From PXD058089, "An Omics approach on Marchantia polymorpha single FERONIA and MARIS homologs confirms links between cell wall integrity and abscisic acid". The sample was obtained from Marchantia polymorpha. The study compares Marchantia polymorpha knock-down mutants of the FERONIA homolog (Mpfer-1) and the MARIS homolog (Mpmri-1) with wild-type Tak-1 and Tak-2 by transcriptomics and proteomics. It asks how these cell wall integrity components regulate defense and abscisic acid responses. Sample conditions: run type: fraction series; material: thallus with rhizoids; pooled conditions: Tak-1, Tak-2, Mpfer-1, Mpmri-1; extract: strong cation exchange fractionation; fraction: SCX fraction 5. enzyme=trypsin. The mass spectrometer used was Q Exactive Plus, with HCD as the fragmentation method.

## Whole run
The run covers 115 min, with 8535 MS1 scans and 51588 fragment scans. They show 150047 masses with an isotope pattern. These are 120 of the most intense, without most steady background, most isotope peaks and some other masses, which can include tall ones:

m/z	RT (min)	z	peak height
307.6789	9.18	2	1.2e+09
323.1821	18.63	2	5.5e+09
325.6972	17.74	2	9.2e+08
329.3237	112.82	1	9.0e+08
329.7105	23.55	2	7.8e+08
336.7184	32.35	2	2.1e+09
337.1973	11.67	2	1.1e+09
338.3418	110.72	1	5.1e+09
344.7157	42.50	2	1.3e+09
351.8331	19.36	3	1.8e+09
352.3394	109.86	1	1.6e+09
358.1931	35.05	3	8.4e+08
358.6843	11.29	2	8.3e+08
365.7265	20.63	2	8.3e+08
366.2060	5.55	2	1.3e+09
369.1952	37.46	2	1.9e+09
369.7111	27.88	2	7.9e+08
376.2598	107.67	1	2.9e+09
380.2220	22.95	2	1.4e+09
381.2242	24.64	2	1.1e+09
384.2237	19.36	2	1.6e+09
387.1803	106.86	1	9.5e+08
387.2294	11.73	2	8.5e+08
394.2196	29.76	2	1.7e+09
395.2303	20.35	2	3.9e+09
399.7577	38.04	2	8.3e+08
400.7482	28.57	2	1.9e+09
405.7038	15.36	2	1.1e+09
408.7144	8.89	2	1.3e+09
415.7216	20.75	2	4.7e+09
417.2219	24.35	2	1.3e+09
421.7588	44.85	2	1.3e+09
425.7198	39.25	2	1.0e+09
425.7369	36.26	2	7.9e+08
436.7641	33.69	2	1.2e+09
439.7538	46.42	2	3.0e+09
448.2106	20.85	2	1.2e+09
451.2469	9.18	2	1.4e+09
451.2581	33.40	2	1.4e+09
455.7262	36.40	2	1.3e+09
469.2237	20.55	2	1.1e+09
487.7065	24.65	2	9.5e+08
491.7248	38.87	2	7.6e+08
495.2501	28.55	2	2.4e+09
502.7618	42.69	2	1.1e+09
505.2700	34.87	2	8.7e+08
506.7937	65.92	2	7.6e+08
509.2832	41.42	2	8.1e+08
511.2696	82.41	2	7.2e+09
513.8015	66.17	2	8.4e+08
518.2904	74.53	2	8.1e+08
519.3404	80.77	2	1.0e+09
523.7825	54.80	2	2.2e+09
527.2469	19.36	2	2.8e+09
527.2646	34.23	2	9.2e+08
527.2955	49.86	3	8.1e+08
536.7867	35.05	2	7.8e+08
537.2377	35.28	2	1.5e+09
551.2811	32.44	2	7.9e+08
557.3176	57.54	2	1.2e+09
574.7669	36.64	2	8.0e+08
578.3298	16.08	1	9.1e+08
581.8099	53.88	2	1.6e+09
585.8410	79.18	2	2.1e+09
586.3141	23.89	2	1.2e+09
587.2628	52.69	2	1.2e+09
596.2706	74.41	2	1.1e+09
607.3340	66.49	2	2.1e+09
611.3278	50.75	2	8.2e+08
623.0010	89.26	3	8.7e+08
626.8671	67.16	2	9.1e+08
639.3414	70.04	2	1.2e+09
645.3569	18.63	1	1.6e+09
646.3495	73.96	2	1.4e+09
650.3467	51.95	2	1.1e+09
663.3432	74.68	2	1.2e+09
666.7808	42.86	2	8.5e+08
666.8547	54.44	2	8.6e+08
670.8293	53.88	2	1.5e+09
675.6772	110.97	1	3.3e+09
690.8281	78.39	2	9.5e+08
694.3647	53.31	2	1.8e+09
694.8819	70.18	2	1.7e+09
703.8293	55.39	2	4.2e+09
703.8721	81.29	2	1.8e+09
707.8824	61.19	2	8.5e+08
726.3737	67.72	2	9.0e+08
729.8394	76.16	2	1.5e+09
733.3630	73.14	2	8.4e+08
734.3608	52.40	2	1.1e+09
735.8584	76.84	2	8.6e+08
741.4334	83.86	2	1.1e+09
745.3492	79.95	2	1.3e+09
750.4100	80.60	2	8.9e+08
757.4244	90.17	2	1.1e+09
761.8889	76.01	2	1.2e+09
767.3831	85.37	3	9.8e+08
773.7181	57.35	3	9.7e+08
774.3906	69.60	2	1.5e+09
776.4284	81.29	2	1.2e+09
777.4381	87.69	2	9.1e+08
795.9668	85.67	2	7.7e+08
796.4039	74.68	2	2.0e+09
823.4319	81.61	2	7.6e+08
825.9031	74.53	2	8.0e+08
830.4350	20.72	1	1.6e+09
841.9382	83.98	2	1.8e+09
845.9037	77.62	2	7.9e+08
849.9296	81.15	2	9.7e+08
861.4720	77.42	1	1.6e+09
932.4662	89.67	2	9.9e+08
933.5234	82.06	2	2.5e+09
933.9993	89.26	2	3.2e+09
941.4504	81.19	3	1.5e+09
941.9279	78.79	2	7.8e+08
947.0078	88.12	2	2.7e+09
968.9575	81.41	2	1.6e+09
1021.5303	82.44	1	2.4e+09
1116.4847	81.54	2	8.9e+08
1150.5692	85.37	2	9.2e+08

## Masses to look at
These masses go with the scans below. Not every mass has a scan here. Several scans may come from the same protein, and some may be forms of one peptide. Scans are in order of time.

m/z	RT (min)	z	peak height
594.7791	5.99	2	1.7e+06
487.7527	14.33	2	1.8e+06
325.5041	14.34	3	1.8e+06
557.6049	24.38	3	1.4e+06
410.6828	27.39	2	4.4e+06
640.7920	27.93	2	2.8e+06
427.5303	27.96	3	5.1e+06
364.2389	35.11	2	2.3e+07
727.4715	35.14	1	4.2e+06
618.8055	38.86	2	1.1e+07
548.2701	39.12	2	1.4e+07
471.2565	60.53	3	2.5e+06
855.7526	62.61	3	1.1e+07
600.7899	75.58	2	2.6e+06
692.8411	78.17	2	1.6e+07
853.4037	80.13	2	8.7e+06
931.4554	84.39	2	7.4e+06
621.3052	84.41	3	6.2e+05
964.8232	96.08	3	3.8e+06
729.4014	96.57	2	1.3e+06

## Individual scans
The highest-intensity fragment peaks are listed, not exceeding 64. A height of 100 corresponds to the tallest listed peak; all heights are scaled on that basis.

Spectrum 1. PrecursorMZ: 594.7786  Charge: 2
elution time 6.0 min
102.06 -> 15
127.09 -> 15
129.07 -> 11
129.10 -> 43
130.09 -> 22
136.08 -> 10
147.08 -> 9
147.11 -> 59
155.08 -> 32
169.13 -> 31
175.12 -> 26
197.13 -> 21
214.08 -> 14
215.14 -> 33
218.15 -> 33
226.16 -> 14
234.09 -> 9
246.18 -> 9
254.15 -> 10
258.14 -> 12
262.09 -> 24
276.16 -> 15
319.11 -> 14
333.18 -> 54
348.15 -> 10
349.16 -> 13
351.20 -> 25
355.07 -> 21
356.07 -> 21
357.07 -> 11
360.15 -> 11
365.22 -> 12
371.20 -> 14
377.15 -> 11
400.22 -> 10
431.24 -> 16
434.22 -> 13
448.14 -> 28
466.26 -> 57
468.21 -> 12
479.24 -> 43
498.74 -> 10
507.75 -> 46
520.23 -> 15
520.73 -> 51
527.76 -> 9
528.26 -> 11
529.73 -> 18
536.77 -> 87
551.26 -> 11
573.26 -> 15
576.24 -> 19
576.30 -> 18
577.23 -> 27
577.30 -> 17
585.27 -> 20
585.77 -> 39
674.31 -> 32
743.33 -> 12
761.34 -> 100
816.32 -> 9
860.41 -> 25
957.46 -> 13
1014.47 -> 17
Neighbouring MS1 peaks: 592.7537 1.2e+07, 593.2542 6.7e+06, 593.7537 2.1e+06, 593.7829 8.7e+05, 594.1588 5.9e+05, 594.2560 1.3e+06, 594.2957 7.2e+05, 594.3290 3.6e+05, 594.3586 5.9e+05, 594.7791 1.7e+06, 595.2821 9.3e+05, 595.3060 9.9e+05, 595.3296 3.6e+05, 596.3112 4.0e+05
Fragment assignments:
147.11,y1 +K
371.20,y3 +SH
573.26,y5 +SD
674.31,y6 +T
761.34,y7 +S
860.41,y8 +V
957.46,y9 +P
479.24,y9(2+)
507.75,y10(2+) +G
551.26,y11(2+) +S
129.10,y1-18
130.09,y1-17
743.33,y7-18
498.74,y10-18(2+)
214.08,b3-18
147.08,a2
585.77,prec-18(2+)
254.15,int GPV
Candidates:
#1 SSGPVSTSDSHK, probability 0.99

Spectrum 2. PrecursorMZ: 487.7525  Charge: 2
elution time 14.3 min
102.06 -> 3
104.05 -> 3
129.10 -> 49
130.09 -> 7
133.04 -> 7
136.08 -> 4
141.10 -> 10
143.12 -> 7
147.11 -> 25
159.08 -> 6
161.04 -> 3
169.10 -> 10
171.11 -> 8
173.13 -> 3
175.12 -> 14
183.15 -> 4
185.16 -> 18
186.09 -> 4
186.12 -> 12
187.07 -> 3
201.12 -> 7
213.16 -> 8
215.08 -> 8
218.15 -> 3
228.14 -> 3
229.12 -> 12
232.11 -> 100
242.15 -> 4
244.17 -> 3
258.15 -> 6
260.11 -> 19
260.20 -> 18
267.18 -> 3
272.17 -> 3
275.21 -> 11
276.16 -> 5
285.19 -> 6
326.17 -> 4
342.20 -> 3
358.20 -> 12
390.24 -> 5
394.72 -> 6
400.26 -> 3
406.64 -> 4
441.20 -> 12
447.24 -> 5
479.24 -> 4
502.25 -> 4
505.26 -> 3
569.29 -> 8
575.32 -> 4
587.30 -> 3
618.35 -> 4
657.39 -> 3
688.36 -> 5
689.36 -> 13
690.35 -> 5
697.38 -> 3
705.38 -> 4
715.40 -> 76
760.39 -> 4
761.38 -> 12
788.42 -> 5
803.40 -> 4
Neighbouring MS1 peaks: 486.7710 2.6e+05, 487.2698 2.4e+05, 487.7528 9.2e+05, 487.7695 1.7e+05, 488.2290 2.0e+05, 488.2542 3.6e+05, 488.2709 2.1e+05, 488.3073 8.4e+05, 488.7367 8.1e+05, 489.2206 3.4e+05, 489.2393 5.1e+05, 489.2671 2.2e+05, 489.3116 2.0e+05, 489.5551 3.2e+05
Fragment assignments:
147.11,y1 +K
275.21,y2 +K
390.24,y3 +D
505.26,y4 +D
618.35,y5 +L
715.40,y6 +P
358.20,y6(2+)
260.11,b2 +C[+57.0215]V
129.10,y1-18
130.09,y1-17
697.38,y6-18
133.04,a1
232.11,a2
479.24,prec-17(2+)
201.12,int LD-28
229.12,int LD
326.17,int PLD
441.20,int PLDD
569.29,int PLDDK
Candidates:
#1 C[+57.0215]VPLDDKK, probability 0.99

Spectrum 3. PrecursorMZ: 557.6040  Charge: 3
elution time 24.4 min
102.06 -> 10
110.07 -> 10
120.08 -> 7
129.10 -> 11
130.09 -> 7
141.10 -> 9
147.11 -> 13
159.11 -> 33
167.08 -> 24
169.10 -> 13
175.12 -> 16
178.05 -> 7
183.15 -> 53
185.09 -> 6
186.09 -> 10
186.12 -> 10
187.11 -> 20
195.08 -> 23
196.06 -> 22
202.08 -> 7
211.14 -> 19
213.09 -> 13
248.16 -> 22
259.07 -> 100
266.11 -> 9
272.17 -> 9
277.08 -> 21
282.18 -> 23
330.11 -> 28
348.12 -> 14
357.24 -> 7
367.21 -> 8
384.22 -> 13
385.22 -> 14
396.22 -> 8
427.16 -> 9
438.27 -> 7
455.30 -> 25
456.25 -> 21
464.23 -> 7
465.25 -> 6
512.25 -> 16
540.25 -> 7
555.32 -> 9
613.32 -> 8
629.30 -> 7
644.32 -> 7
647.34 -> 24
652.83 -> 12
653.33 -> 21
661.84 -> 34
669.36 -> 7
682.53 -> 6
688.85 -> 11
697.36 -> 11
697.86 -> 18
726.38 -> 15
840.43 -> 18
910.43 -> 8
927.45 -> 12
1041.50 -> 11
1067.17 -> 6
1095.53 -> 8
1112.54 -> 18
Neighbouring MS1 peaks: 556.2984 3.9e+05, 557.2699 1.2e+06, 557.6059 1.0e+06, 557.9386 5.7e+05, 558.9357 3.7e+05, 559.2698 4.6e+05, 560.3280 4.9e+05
Fragment assignments:
147.11,y1 +K
248.16,y2 +T
385.22,y3 +H
456.25,y4 +A
555.32,y5 +V
669.36,y6 +N
726.38,y7 +G
840.43,y8 +N
927.45,y9 +S
464.23,y9(2+)
1041.50,y10 +N
1112.54,y11 +A
613.32,y12(2+) +I
661.84,y13(2+) +P
697.36,y14(2+) +A
277.08,b2 +EM[+15.9949]
348.12,b3 +A
629.30,b6 +PIA
129.10,y1-18
130.09,y1-17
367.21,y3-18
910.43,y9-17
512.25,y10-18(2+)
1095.53,y11-17
652.83,y13-18(2+)
653.33,y13-17(2+)
688.85,y14-17(2+)
213.09,b2-64
259.07,b2-18
330.11,b3-18
427.16,b4-18
540.25,b5-18
102.06,a1
141.10,int AP-28
169.10,int AP
183.15,int PI-28
186.09,int AN
202.08,int NS
211.14,int PI
282.18,int API
396.22,int PIAN
110.07,imm. H
697.86,y14(2+) iso1
Candidates:
#1 EM[+15.9949]APIANSNGNVAHTK at M+1, probability 0.99

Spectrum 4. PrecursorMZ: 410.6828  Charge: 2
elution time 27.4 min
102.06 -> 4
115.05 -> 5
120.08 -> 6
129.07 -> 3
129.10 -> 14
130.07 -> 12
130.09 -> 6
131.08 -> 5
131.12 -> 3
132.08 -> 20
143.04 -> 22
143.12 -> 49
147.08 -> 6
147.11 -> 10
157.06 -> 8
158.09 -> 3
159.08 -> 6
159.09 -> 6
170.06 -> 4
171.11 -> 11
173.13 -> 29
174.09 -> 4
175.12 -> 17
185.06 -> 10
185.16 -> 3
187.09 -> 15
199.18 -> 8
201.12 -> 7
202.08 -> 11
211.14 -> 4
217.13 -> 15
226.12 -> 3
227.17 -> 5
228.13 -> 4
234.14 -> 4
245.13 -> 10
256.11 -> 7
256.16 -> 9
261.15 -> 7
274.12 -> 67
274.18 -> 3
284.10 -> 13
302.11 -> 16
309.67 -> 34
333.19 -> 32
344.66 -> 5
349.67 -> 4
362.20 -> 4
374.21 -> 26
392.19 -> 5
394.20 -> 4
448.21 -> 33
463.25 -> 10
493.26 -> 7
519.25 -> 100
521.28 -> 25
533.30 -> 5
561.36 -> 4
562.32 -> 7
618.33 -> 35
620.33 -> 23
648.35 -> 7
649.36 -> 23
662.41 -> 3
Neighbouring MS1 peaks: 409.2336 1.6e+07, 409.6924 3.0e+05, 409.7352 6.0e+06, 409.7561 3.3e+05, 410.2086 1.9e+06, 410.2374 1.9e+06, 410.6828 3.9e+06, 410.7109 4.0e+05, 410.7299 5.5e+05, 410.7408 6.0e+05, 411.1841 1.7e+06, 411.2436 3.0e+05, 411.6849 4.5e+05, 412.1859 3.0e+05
Fragment assignments:
175.12,y1 +R
333.19,y3 +AS
448.21,y4 +D
519.25,y5 +A
302.11,b2 +DW
158.09,y1-17
245.13,y2-17
344.66,y6-17(2+)
284.10,b2-18
274.12,a2
159.09,imm. W
Candidates:
#1 DWADASR, probability 0.55

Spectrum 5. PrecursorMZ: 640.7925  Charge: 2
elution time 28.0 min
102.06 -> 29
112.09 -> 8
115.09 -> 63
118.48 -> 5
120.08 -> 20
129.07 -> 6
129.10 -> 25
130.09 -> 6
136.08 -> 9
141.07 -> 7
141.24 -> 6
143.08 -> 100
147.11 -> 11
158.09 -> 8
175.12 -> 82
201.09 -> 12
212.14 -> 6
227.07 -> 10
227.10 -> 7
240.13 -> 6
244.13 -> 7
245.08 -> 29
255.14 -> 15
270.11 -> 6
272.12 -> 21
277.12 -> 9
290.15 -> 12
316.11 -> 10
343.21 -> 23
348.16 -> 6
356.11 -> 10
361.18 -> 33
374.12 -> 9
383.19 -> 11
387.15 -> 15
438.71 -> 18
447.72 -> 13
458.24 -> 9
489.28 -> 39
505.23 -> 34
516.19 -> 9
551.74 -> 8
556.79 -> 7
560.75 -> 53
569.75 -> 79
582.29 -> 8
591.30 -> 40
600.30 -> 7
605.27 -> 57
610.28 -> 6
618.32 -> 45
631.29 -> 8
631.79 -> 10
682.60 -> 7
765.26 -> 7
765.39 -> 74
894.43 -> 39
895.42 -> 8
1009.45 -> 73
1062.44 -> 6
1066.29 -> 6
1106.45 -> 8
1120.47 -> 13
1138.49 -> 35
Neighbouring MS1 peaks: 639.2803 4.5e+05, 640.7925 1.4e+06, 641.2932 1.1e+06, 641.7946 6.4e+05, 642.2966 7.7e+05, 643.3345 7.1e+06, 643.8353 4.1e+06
Fragment assignments:
175.12,y1 +R
290.15,y2 +D
361.18,y3 +A
489.28,y4 +K
618.32,y5 +E
765.39,y6 +F
383.19,y6(2+)
894.43,y7 +E
447.72,y7(2+)
1009.45,y8 +D
505.23,y8(2+)
1138.49,y9 +E
569.75,y9(2+)
605.27,y10(2+) +A
143.08,b2 +AA
272.12,b3 +E
387.15,b4 +D
516.19,b5 +E
158.09,y1-17
438.71,y7-18(2+)
560.75,y9-18(2+)
115.09,a2
244.13,a3
631.79,prec-18(2+)
201.09,int AE
227.07,int ED-18
245.08,int ED
277.12,int EF
316.11,int AED
356.11,int EDE-18
374.12,int EDE
102.06,imm. E
112.09,imm. R-17
120.08,imm. F
Candidates:
#1 AAEDEFEKADR, probability 0.99

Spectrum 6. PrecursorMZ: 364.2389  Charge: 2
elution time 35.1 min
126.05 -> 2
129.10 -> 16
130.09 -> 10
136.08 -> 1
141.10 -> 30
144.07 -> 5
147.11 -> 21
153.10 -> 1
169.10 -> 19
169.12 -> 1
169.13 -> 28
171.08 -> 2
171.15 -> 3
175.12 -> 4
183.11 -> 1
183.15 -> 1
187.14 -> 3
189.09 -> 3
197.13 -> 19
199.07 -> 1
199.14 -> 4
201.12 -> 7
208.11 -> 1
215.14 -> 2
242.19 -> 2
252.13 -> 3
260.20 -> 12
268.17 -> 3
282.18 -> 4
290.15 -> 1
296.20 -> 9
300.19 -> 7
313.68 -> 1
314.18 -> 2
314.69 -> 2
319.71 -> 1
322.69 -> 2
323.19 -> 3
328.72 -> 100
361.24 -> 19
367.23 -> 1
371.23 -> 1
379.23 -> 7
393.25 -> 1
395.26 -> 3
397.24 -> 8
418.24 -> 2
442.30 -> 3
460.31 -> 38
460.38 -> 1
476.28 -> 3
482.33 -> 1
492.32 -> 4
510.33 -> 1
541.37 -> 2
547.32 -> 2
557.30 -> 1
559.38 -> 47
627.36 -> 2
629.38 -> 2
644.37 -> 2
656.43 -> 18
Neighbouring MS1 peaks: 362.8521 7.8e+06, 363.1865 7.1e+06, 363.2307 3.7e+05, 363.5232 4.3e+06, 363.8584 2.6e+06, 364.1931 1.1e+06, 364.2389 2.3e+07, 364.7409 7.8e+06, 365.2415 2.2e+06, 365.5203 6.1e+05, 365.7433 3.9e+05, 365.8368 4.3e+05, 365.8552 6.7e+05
Fragment assignments:
147.11,y1 +K
260.20,y2 +L
361.24,y3 +T
460.31,y4 +V
559.38,y5 +V
656.43,y6 +P
328.72,y6(2+)
169.10,b2 +AP
268.17,b3 +V
367.23,b4 +V
129.10,y1-18
130.09,y1-17
242.19,y2-18
442.30,y4-18
541.37,y5-18
319.71,y6-18(2+)
141.10,a2
169.13,int PV-28
171.15,int VV-28
183.11,int VT-18
187.14,int TL-28
197.13,int PV
199.14,int VV
201.12,int VT
215.14,int TL
282.18,int VVT-18
296.20,int PVV
300.19,int VVT
397.24,int PVVT
510.33,int PVVTL
Candidates:
#1 APVVTLK, probability 0.99

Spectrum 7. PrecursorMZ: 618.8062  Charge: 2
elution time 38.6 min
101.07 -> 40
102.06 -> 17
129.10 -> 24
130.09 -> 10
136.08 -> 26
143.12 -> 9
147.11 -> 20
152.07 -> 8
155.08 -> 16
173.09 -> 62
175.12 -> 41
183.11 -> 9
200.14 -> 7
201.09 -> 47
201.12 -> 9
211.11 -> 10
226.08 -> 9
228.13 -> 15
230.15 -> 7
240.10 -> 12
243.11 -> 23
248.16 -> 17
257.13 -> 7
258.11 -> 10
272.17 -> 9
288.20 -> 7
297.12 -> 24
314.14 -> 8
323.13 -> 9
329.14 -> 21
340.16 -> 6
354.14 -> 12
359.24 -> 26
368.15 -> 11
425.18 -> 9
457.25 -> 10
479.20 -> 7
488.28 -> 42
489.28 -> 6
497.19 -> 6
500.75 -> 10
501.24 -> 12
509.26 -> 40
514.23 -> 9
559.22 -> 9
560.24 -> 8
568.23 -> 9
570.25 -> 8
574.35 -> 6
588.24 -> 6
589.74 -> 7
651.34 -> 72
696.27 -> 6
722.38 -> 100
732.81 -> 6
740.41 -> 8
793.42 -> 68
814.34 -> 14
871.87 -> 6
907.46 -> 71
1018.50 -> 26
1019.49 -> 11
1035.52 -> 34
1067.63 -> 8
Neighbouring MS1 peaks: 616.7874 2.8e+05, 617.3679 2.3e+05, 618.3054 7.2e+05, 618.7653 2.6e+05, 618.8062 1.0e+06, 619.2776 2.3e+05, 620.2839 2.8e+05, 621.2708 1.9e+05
Fragment assignments:
175.12,y1 +R
288.20,y2 +I
359.24,y3 +A
488.28,y4 +E
651.34,y5 +Y
722.38,y6 +A
793.42,y7 +A
907.46,y8 +N
1035.52,y9 +Q
201.09,b2 +AE
329.14,b3 +Q
514.23,b5 +NA
509.26,y9-18(2+)
425.18,b4-18
497.19,b5-17
568.23,b6-17
173.09,a2
240.10,int EQ-18
243.11,int QN
257.13,int NAA
258.11,int EQ
314.14,int QNA
101.07,imm. Q
102.06,imm. E
136.08,imm. Y
Candidates:
#1 AEQNAAYEAIR at M+1, probability 0.99

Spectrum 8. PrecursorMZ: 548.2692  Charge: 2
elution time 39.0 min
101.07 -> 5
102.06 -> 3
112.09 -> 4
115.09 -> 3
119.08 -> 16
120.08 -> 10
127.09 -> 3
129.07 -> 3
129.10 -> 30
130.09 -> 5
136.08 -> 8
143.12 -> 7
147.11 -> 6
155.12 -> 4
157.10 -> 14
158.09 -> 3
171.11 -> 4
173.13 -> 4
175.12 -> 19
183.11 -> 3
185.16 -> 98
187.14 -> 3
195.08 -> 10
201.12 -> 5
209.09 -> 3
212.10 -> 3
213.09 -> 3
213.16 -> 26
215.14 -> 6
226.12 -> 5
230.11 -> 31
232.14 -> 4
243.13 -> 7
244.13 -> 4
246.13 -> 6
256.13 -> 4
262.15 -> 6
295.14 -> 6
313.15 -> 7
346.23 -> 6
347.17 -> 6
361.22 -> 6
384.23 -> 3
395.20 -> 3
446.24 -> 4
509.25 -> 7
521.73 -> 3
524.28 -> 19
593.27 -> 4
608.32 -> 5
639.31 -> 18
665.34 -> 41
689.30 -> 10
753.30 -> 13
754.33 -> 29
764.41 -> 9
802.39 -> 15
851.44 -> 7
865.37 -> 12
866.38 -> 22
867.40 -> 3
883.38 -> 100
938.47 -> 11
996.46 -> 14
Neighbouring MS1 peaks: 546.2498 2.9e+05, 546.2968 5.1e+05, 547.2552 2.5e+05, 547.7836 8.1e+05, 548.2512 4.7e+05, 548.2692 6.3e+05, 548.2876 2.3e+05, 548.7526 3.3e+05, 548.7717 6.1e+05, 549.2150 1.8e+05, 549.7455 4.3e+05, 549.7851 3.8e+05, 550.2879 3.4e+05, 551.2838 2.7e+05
Fragment assignments:
175.12,y1 +R
262.15,y2 +S
361.22,y3 +V
524.28,y4 +Y
639.31,y5 +D
754.33,y6 +D
883.38,y7 +E
996.46,y8 +I
213.16,b2 +VI
158.09,y1-17
865.37,y7-18
185.16,a2
215.14,int IE-28
243.13,int IE
102.06,imm. E
112.09,imm. R-17
136.08,imm. Y
Candidates:
#1 VIEDDYVSR, probability 0.99

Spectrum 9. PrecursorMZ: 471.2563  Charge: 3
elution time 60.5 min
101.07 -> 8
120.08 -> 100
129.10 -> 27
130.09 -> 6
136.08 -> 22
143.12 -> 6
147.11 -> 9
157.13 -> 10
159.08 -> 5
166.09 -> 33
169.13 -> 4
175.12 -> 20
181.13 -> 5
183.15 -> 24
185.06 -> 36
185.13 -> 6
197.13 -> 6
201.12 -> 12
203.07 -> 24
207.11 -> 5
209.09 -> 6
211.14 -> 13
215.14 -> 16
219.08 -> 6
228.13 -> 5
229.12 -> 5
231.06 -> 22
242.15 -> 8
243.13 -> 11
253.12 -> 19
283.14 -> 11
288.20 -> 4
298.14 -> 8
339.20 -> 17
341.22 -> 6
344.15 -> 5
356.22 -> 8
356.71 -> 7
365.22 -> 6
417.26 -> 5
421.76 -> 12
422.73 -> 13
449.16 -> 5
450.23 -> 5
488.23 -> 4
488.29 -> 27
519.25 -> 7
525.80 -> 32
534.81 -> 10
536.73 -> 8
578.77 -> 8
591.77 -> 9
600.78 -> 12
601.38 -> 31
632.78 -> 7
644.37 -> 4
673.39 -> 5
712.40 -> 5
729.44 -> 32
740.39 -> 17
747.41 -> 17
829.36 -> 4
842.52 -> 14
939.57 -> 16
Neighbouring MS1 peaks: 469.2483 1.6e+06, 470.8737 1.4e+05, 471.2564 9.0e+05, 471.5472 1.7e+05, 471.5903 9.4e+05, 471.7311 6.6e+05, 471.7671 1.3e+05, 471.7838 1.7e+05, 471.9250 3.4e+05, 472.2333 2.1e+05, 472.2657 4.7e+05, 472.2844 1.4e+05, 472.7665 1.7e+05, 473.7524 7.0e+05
Fragment assignments:
175.12,y1 +R
417.26,y3 +NK
488.29,y4 +A
601.38,y5 +L
729.44,y6 +Q
365.22,y6(2+)
842.52,y7 +L
421.76,y7(2+)
939.57,y8 +P
534.81,y9(2+) +E
231.06,b2 +DD
344.15,b3 +I
712.40,y6-17
356.71,y6-17(2+)
525.80,y9-18(2+)
203.07,a2
339.20,int PLQ
101.07,imm. Q
Candidates:
#1 DDIEPLQLANKR, probability 0.99

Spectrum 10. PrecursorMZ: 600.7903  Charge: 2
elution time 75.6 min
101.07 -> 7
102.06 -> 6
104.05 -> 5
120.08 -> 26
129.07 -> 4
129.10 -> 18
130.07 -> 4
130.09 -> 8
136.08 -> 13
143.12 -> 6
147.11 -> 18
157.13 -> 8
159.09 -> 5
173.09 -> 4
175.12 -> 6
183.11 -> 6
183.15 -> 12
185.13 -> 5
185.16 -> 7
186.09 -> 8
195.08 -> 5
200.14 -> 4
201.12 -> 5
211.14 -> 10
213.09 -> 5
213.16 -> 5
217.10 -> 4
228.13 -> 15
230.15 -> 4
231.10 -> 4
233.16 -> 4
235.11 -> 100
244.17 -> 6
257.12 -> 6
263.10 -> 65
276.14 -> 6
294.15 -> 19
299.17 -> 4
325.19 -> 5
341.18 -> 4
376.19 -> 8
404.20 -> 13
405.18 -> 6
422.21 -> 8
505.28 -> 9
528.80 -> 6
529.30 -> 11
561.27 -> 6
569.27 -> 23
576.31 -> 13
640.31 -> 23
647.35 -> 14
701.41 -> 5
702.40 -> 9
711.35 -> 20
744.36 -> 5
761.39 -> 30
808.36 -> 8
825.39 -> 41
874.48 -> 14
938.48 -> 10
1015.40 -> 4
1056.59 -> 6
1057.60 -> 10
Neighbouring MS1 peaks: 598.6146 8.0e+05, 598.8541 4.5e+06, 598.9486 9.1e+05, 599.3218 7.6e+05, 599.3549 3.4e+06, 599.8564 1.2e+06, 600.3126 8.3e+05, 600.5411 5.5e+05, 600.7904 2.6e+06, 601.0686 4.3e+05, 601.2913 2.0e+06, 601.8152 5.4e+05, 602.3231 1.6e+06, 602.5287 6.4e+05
Fragment assignments:
147.11,y1 +K
294.15,y2 +M[+15.9949]
422.21,y3 +Q
569.27,y4 +F
640.31,y5 +A
711.35,y6 +A
825.39,y7 +N
938.48,y8 +I
263.10,b2 +DF
376.19,b3 +I
561.27,b5 +NA
129.10,y1-18
130.09,y1-17
230.15,y2-64
276.14,y2-18
404.20,y3-18
405.18,y3-17
505.28,y4-64
576.31,y5-64
647.35,y6-64
761.39,y7-64
808.36,y7-17
874.48,y8-64
235.11,a2
186.09,int NA
200.14,int IN-28
228.13,int IN
257.12,int NAA
299.17,int INA
101.07,imm. Q
104.05,imm. M
120.08,imm. F
Candidates:
#1 DFINAAFQM[+15.9949]K, probability 0.99

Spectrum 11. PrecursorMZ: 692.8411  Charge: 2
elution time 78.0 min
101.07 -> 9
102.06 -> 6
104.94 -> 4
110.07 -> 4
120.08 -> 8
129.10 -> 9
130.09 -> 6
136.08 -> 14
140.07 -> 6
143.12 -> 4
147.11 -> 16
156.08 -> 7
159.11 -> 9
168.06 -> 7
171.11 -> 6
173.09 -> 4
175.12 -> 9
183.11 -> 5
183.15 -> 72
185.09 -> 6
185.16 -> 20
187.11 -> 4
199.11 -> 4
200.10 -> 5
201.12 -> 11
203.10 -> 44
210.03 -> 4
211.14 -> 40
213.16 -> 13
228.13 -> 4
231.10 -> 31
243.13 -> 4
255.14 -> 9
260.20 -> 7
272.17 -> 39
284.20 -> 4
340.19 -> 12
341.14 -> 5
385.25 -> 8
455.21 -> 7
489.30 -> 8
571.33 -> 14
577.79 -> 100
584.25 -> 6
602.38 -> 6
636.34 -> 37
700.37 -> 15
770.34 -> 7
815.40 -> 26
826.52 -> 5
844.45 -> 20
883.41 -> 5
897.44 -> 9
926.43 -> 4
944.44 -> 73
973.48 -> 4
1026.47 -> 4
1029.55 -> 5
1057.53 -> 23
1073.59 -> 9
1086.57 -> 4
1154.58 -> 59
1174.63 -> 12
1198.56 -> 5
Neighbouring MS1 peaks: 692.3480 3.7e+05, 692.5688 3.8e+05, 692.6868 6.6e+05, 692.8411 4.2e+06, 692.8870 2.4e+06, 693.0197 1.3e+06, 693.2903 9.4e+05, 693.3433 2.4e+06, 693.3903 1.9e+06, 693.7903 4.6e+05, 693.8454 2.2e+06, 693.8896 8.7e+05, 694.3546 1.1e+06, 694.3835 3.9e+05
Fragment assignments:
175.12,y1 +R
272.17,y2 +P
385.25,y3 +I
571.33,y4 +W
700.37,y5 +E
815.40,y6 +D
944.44,y7 +E
1057.53,y8 +I
1154.58,y9 +P
577.79,y9(2+)
231.10,b2 +TE
255.14,y2-17
926.43,y7-18
203.10,a2
243.13,int IE
340.19,int EPI
455.21,int PIED
584.25,int PIEDE
770.34,int PIEDEW
102.06,imm. E
Candidates:
#1 TEPIEDEWIPR, probability 0.99
Probable second peptide in the scan: LPTDDQLLTQIK (2+, m/z 692.89): y1 147.11, b2 211.14, y2 260.20, y4 489.30, y5 602.38, y9 1073.59, y10 1174.63

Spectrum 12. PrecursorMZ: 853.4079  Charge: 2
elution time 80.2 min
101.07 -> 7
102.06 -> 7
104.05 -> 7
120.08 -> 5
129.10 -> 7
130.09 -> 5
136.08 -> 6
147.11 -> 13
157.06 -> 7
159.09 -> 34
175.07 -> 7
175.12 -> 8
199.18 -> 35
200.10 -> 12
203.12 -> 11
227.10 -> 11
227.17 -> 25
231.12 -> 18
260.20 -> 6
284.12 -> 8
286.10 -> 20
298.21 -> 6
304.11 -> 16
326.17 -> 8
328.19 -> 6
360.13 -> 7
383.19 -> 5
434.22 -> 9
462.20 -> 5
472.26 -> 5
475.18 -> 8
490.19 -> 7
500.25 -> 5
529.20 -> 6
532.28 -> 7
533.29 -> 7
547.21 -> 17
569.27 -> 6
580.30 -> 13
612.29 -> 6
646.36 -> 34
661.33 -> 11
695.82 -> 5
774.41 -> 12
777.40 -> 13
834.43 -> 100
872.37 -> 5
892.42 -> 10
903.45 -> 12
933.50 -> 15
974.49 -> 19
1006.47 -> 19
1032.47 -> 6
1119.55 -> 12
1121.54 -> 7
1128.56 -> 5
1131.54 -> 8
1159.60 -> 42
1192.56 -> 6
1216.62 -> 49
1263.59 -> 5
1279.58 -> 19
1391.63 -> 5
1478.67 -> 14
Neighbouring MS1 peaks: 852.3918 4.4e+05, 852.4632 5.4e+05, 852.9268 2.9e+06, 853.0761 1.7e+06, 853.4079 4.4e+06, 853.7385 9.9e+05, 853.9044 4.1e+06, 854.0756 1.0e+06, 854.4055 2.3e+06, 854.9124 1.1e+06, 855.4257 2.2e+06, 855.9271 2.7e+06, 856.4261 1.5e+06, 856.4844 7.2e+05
Fragment assignments:
147.11,y1 +K
434.22,y4 +ASE
533.29,y5 +V
834.43,y8 +PGF
933.50,y9 +V
1159.60,y11 +PE
580.30,y11(2+)
1216.62,y12 +G
175.07,b2 +SS
304.11,b3 +E
490.19,b4 +W
547.21,b5 +G
129.10,y1-18
130.09,y1-17
157.06,b2-18
286.10,b3-18
529.20,b5-18
462.20,a4
227.10,int PE
284.12,int GPE
326.17,int PEV
383.19,int GPEV
472.26,int PGFVA
102.06,imm. E
120.08,imm. F
159.09,imm. W
Candidates:
#1 SSEWGPEVPGFVASEK, probability 0.99
Probable second peptide in the scan: IIAQC[+57.0215]LNDMPTGMIK (2+, m/z 852.93): b2 227.17, y2 260.20, b3 298.21, y6 646.36, y7 777.40, y8 892.42, y9 1006.47, y10 1119.55, y11 1279.58, y13 1478.67

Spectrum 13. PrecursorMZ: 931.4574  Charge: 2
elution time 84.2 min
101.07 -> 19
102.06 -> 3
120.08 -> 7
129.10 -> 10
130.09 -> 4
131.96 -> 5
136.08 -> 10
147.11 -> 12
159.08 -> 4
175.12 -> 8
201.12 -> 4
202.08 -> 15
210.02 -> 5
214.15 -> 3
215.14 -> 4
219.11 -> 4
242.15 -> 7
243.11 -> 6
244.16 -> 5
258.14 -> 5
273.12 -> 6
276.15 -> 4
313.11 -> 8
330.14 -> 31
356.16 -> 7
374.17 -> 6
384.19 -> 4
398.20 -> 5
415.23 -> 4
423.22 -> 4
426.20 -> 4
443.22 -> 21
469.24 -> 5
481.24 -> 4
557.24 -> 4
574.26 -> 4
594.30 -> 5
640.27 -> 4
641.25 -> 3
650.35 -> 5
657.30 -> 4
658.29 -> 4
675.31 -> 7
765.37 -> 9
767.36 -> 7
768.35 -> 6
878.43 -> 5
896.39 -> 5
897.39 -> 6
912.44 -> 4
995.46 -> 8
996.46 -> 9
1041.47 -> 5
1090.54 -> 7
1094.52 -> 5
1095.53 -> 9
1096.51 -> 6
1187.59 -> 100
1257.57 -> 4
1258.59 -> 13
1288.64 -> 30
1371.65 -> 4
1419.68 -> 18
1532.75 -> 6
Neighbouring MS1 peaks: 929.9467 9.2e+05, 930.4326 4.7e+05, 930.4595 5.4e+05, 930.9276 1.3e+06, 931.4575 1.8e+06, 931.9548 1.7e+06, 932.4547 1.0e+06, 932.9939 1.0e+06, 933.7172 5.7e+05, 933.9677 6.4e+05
Fragment assignments:
147.11,y1 +K
276.15,y2 +E
423.22,y3 +F
650.35,y5 +QV
1090.54,y9
1187.59,y10 +P
594.30,y10(2+)
1288.64,y11 +T
1419.68,y12 +M
1532.75,y13 +L
202.08,b2 +SN
330.14,b3 +Q
443.22,b4 +L
574.26,b5 +M
675.31,b6 +T
129.10,y1-18
130.09,y1-17
258.14,y2-18
313.11,b3-17
426.20,b4-17
557.24,b5-17
657.30,b6-18
658.29,b6-17
415.23,a4
214.15,int QL-28
242.15,int QL
243.11,int NQ
101.07,imm. Q
102.06,imm. E
120.08,imm. F
Candidates:
#1 SNQLMTPPDVEQVFEK, probability 0.99

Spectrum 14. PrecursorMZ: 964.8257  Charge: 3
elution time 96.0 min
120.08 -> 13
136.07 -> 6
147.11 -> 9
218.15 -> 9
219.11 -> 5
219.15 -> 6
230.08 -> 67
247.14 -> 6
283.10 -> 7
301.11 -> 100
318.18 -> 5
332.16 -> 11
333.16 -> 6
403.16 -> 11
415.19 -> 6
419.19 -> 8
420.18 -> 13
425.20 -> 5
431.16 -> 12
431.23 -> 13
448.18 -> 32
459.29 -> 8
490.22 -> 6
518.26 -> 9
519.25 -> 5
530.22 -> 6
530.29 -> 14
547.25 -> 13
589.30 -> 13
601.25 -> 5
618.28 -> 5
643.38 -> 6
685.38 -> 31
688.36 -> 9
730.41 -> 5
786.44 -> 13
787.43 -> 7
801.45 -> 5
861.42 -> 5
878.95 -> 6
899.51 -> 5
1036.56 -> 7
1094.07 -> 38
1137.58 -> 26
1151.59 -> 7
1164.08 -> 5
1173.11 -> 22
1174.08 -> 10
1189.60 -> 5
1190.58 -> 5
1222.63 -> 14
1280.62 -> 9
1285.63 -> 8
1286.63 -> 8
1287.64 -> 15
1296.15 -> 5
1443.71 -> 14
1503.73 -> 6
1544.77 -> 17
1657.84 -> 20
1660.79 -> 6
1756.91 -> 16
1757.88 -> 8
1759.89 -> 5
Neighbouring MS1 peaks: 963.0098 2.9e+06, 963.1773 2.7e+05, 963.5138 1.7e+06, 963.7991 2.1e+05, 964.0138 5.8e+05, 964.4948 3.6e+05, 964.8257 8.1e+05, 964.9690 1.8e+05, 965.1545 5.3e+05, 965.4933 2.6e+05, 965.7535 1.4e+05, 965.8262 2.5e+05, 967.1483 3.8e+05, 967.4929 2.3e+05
Fragment assignments:
147.11,y1 +K
218.15,y2 +A
459.29,y4 +LQ
685.38,y6 +PE
786.44,y7 +T
899.51,y8 +L
1036.56,y9 +H
1151.59,y10 +D
1280.62,y11 +E
1443.71,y12 +Y
1544.77,y13 +T
1657.84,y14 +I
1756.91,y15 +V
878.95,y15(2+)
1094.07,y19(2+)
1137.58,y20(2+) +S
1173.11,y21(2+) +A
1222.63,y22(2+) +V
1296.15,y23(2+) +F
230.08,b2 +DN
301.11,b3 +A
448.18,b4 +F
547.25,b5 +V
618.28,b6 +A
1164.08,y21-18(2+)
1287.64,y23-17(2+)
283.10,b3-18
431.16,b4-17
530.22,b5-17
601.25,b6-17
420.18,a4
519.25,a5
219.11,int AF
219.15,int FV-28
247.14,int FV
318.18,int AFV
332.16,int PYA
419.19,int ASPY
431.23,int PYAV
530.29,int PYAVV
643.38,int PYAVVI
120.08,imm. F
136.07,imm. Y
Candidates:
#1 DNAFVASPYAVVITYEDHLTPELQAK at M+1, probability 0.99

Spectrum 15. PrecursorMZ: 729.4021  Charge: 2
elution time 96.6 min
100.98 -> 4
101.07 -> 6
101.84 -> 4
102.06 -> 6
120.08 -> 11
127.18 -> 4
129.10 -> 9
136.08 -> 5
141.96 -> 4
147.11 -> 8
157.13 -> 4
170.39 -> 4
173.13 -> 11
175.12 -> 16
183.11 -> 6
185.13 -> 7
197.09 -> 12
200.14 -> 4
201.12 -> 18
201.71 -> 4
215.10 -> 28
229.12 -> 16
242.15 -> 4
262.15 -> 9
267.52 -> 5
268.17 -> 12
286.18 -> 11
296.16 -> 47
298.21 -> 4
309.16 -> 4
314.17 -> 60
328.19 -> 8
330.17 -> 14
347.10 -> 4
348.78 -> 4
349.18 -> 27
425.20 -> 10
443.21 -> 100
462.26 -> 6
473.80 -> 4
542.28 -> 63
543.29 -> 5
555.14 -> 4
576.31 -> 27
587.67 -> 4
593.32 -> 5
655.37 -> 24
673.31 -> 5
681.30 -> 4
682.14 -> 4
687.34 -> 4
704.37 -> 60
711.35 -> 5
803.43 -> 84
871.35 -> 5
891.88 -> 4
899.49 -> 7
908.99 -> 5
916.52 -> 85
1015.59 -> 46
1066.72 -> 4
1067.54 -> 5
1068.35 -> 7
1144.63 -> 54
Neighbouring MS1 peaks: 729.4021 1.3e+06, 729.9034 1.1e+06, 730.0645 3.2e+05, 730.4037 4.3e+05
Fragment assignments:
175.12,y1 +R
262.15,y2 +S
349.18,y3 +S
462.26,y4 +L
576.31,y5 +N
704.37,y6 +Q
803.43,y7 +V
916.52,y8 +L
1015.59,y9 +V
1144.63,y10 +E
215.10,b2 +[+42.0106]-AT
314.17,b3 +V
443.21,b4 +E
542.28,b5 +V
655.37,b6 +L
687.34,y6-17
899.49,y8-17
197.09,b2-18
296.16,b3-18
425.20,b4-18
286.18,a3
173.13,int TV-28
183.11,int TV-18
201.12,int TV
229.12,int VE
328.19,int VEV
330.17,int TVE
101.07,imm. Q
102.06,imm. E
Candidates:
#1 [+42.0106]-ATVEVLVQNLSSR, probability 0.99

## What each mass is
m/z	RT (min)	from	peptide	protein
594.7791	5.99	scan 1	SSGPVSTSDSHK	Proton pump-interactor 1 (A0A176WN40)
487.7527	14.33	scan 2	C[+57.0215]VPLDDKK	Phosphoinositide phospholipase C (A0A176WG03)
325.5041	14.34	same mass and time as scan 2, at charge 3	C[+57.0215]VPLDDKK	Phosphoinositide phospholipase C (A0A176WG03)
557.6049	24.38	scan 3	EM[+15.9949]APIANSNGNVAHTK at M+1	Proton pump-interactor 1 (A0A176WN40)
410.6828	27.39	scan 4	DWADASR (uncertain)	Proton pump-interactor 1 (A0A176WN40), if the peptide is right
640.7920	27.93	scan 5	AAEDEFEKADR	Proton pump-interactor 1 (A0A176WN40)
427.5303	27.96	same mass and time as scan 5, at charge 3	AAEDEFEKADR	Proton pump-interactor 1 (A0A176WN40)
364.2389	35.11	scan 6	APVVTLK	Phosphoinositide phospholipase C (A0A176WG03)
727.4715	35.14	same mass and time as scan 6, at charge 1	APVVTLK	Phosphoinositide phospholipase C (A0A176WG03)
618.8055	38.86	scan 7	AEQNAAYEAIR at M+1	Proton pump-interactor 1 (A0A176WN40)
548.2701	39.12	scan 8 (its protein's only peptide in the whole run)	VIEDDYVSR	Uncharacterized protein (A0A176WGH4) (rests on one peptide)
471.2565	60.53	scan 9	DDIEPLQLANKR	Proton pump-interactor 1 (A0A176WN40)
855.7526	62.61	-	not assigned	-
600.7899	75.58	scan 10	DFINAAFQM[+15.9949]K	Proton pump-interactor 1 (A0A176WN40)
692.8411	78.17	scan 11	TEPIEDEWIPR	Phosphoinositide phospholipase C (A0A176WG03)
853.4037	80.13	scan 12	SSEWGPEVPGFVASEK	Phosphoinositide phospholipase C (A0A176WG03)
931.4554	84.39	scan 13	SNQLMTPPDVEQVFEK	Phosphoinositide phospholipase C (A0A176WG03)
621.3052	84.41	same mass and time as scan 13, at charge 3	SNQLMTPPDVEQVFEK	Phosphoinositide phospholipase C (A0A176WG03)
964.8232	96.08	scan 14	DNAFVASPYAVVITYEDHLTPELQAK at M+1	Phosphoinositide phospholipase C (A0A176WG03)
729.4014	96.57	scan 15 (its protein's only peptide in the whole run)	[+42.0106]-ATVEVLVQNLSSR	MED4 (rests on one peptide)

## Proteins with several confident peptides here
- Scans 1, 3, 5, 7, 9 and 10: 6 peptides of Proton pump-interactor 1 (AXG93_4280s1100, A0A176WN40). These scans cover residues 207-216, 246-257, 353-374, 524-535 and 541-556 of its 742 residues. Scan 4 may belong here too.
- Scans 2, 6, 11, 12, 13 and 14: 6 peptides of Phosphoinositide phospholipase C (AXG93_1293s1010, A0A176WG03). These scans cover residues 25-40, 196-221, 308-323, 523-529, 573-583 and 632-639 of its 661 residues.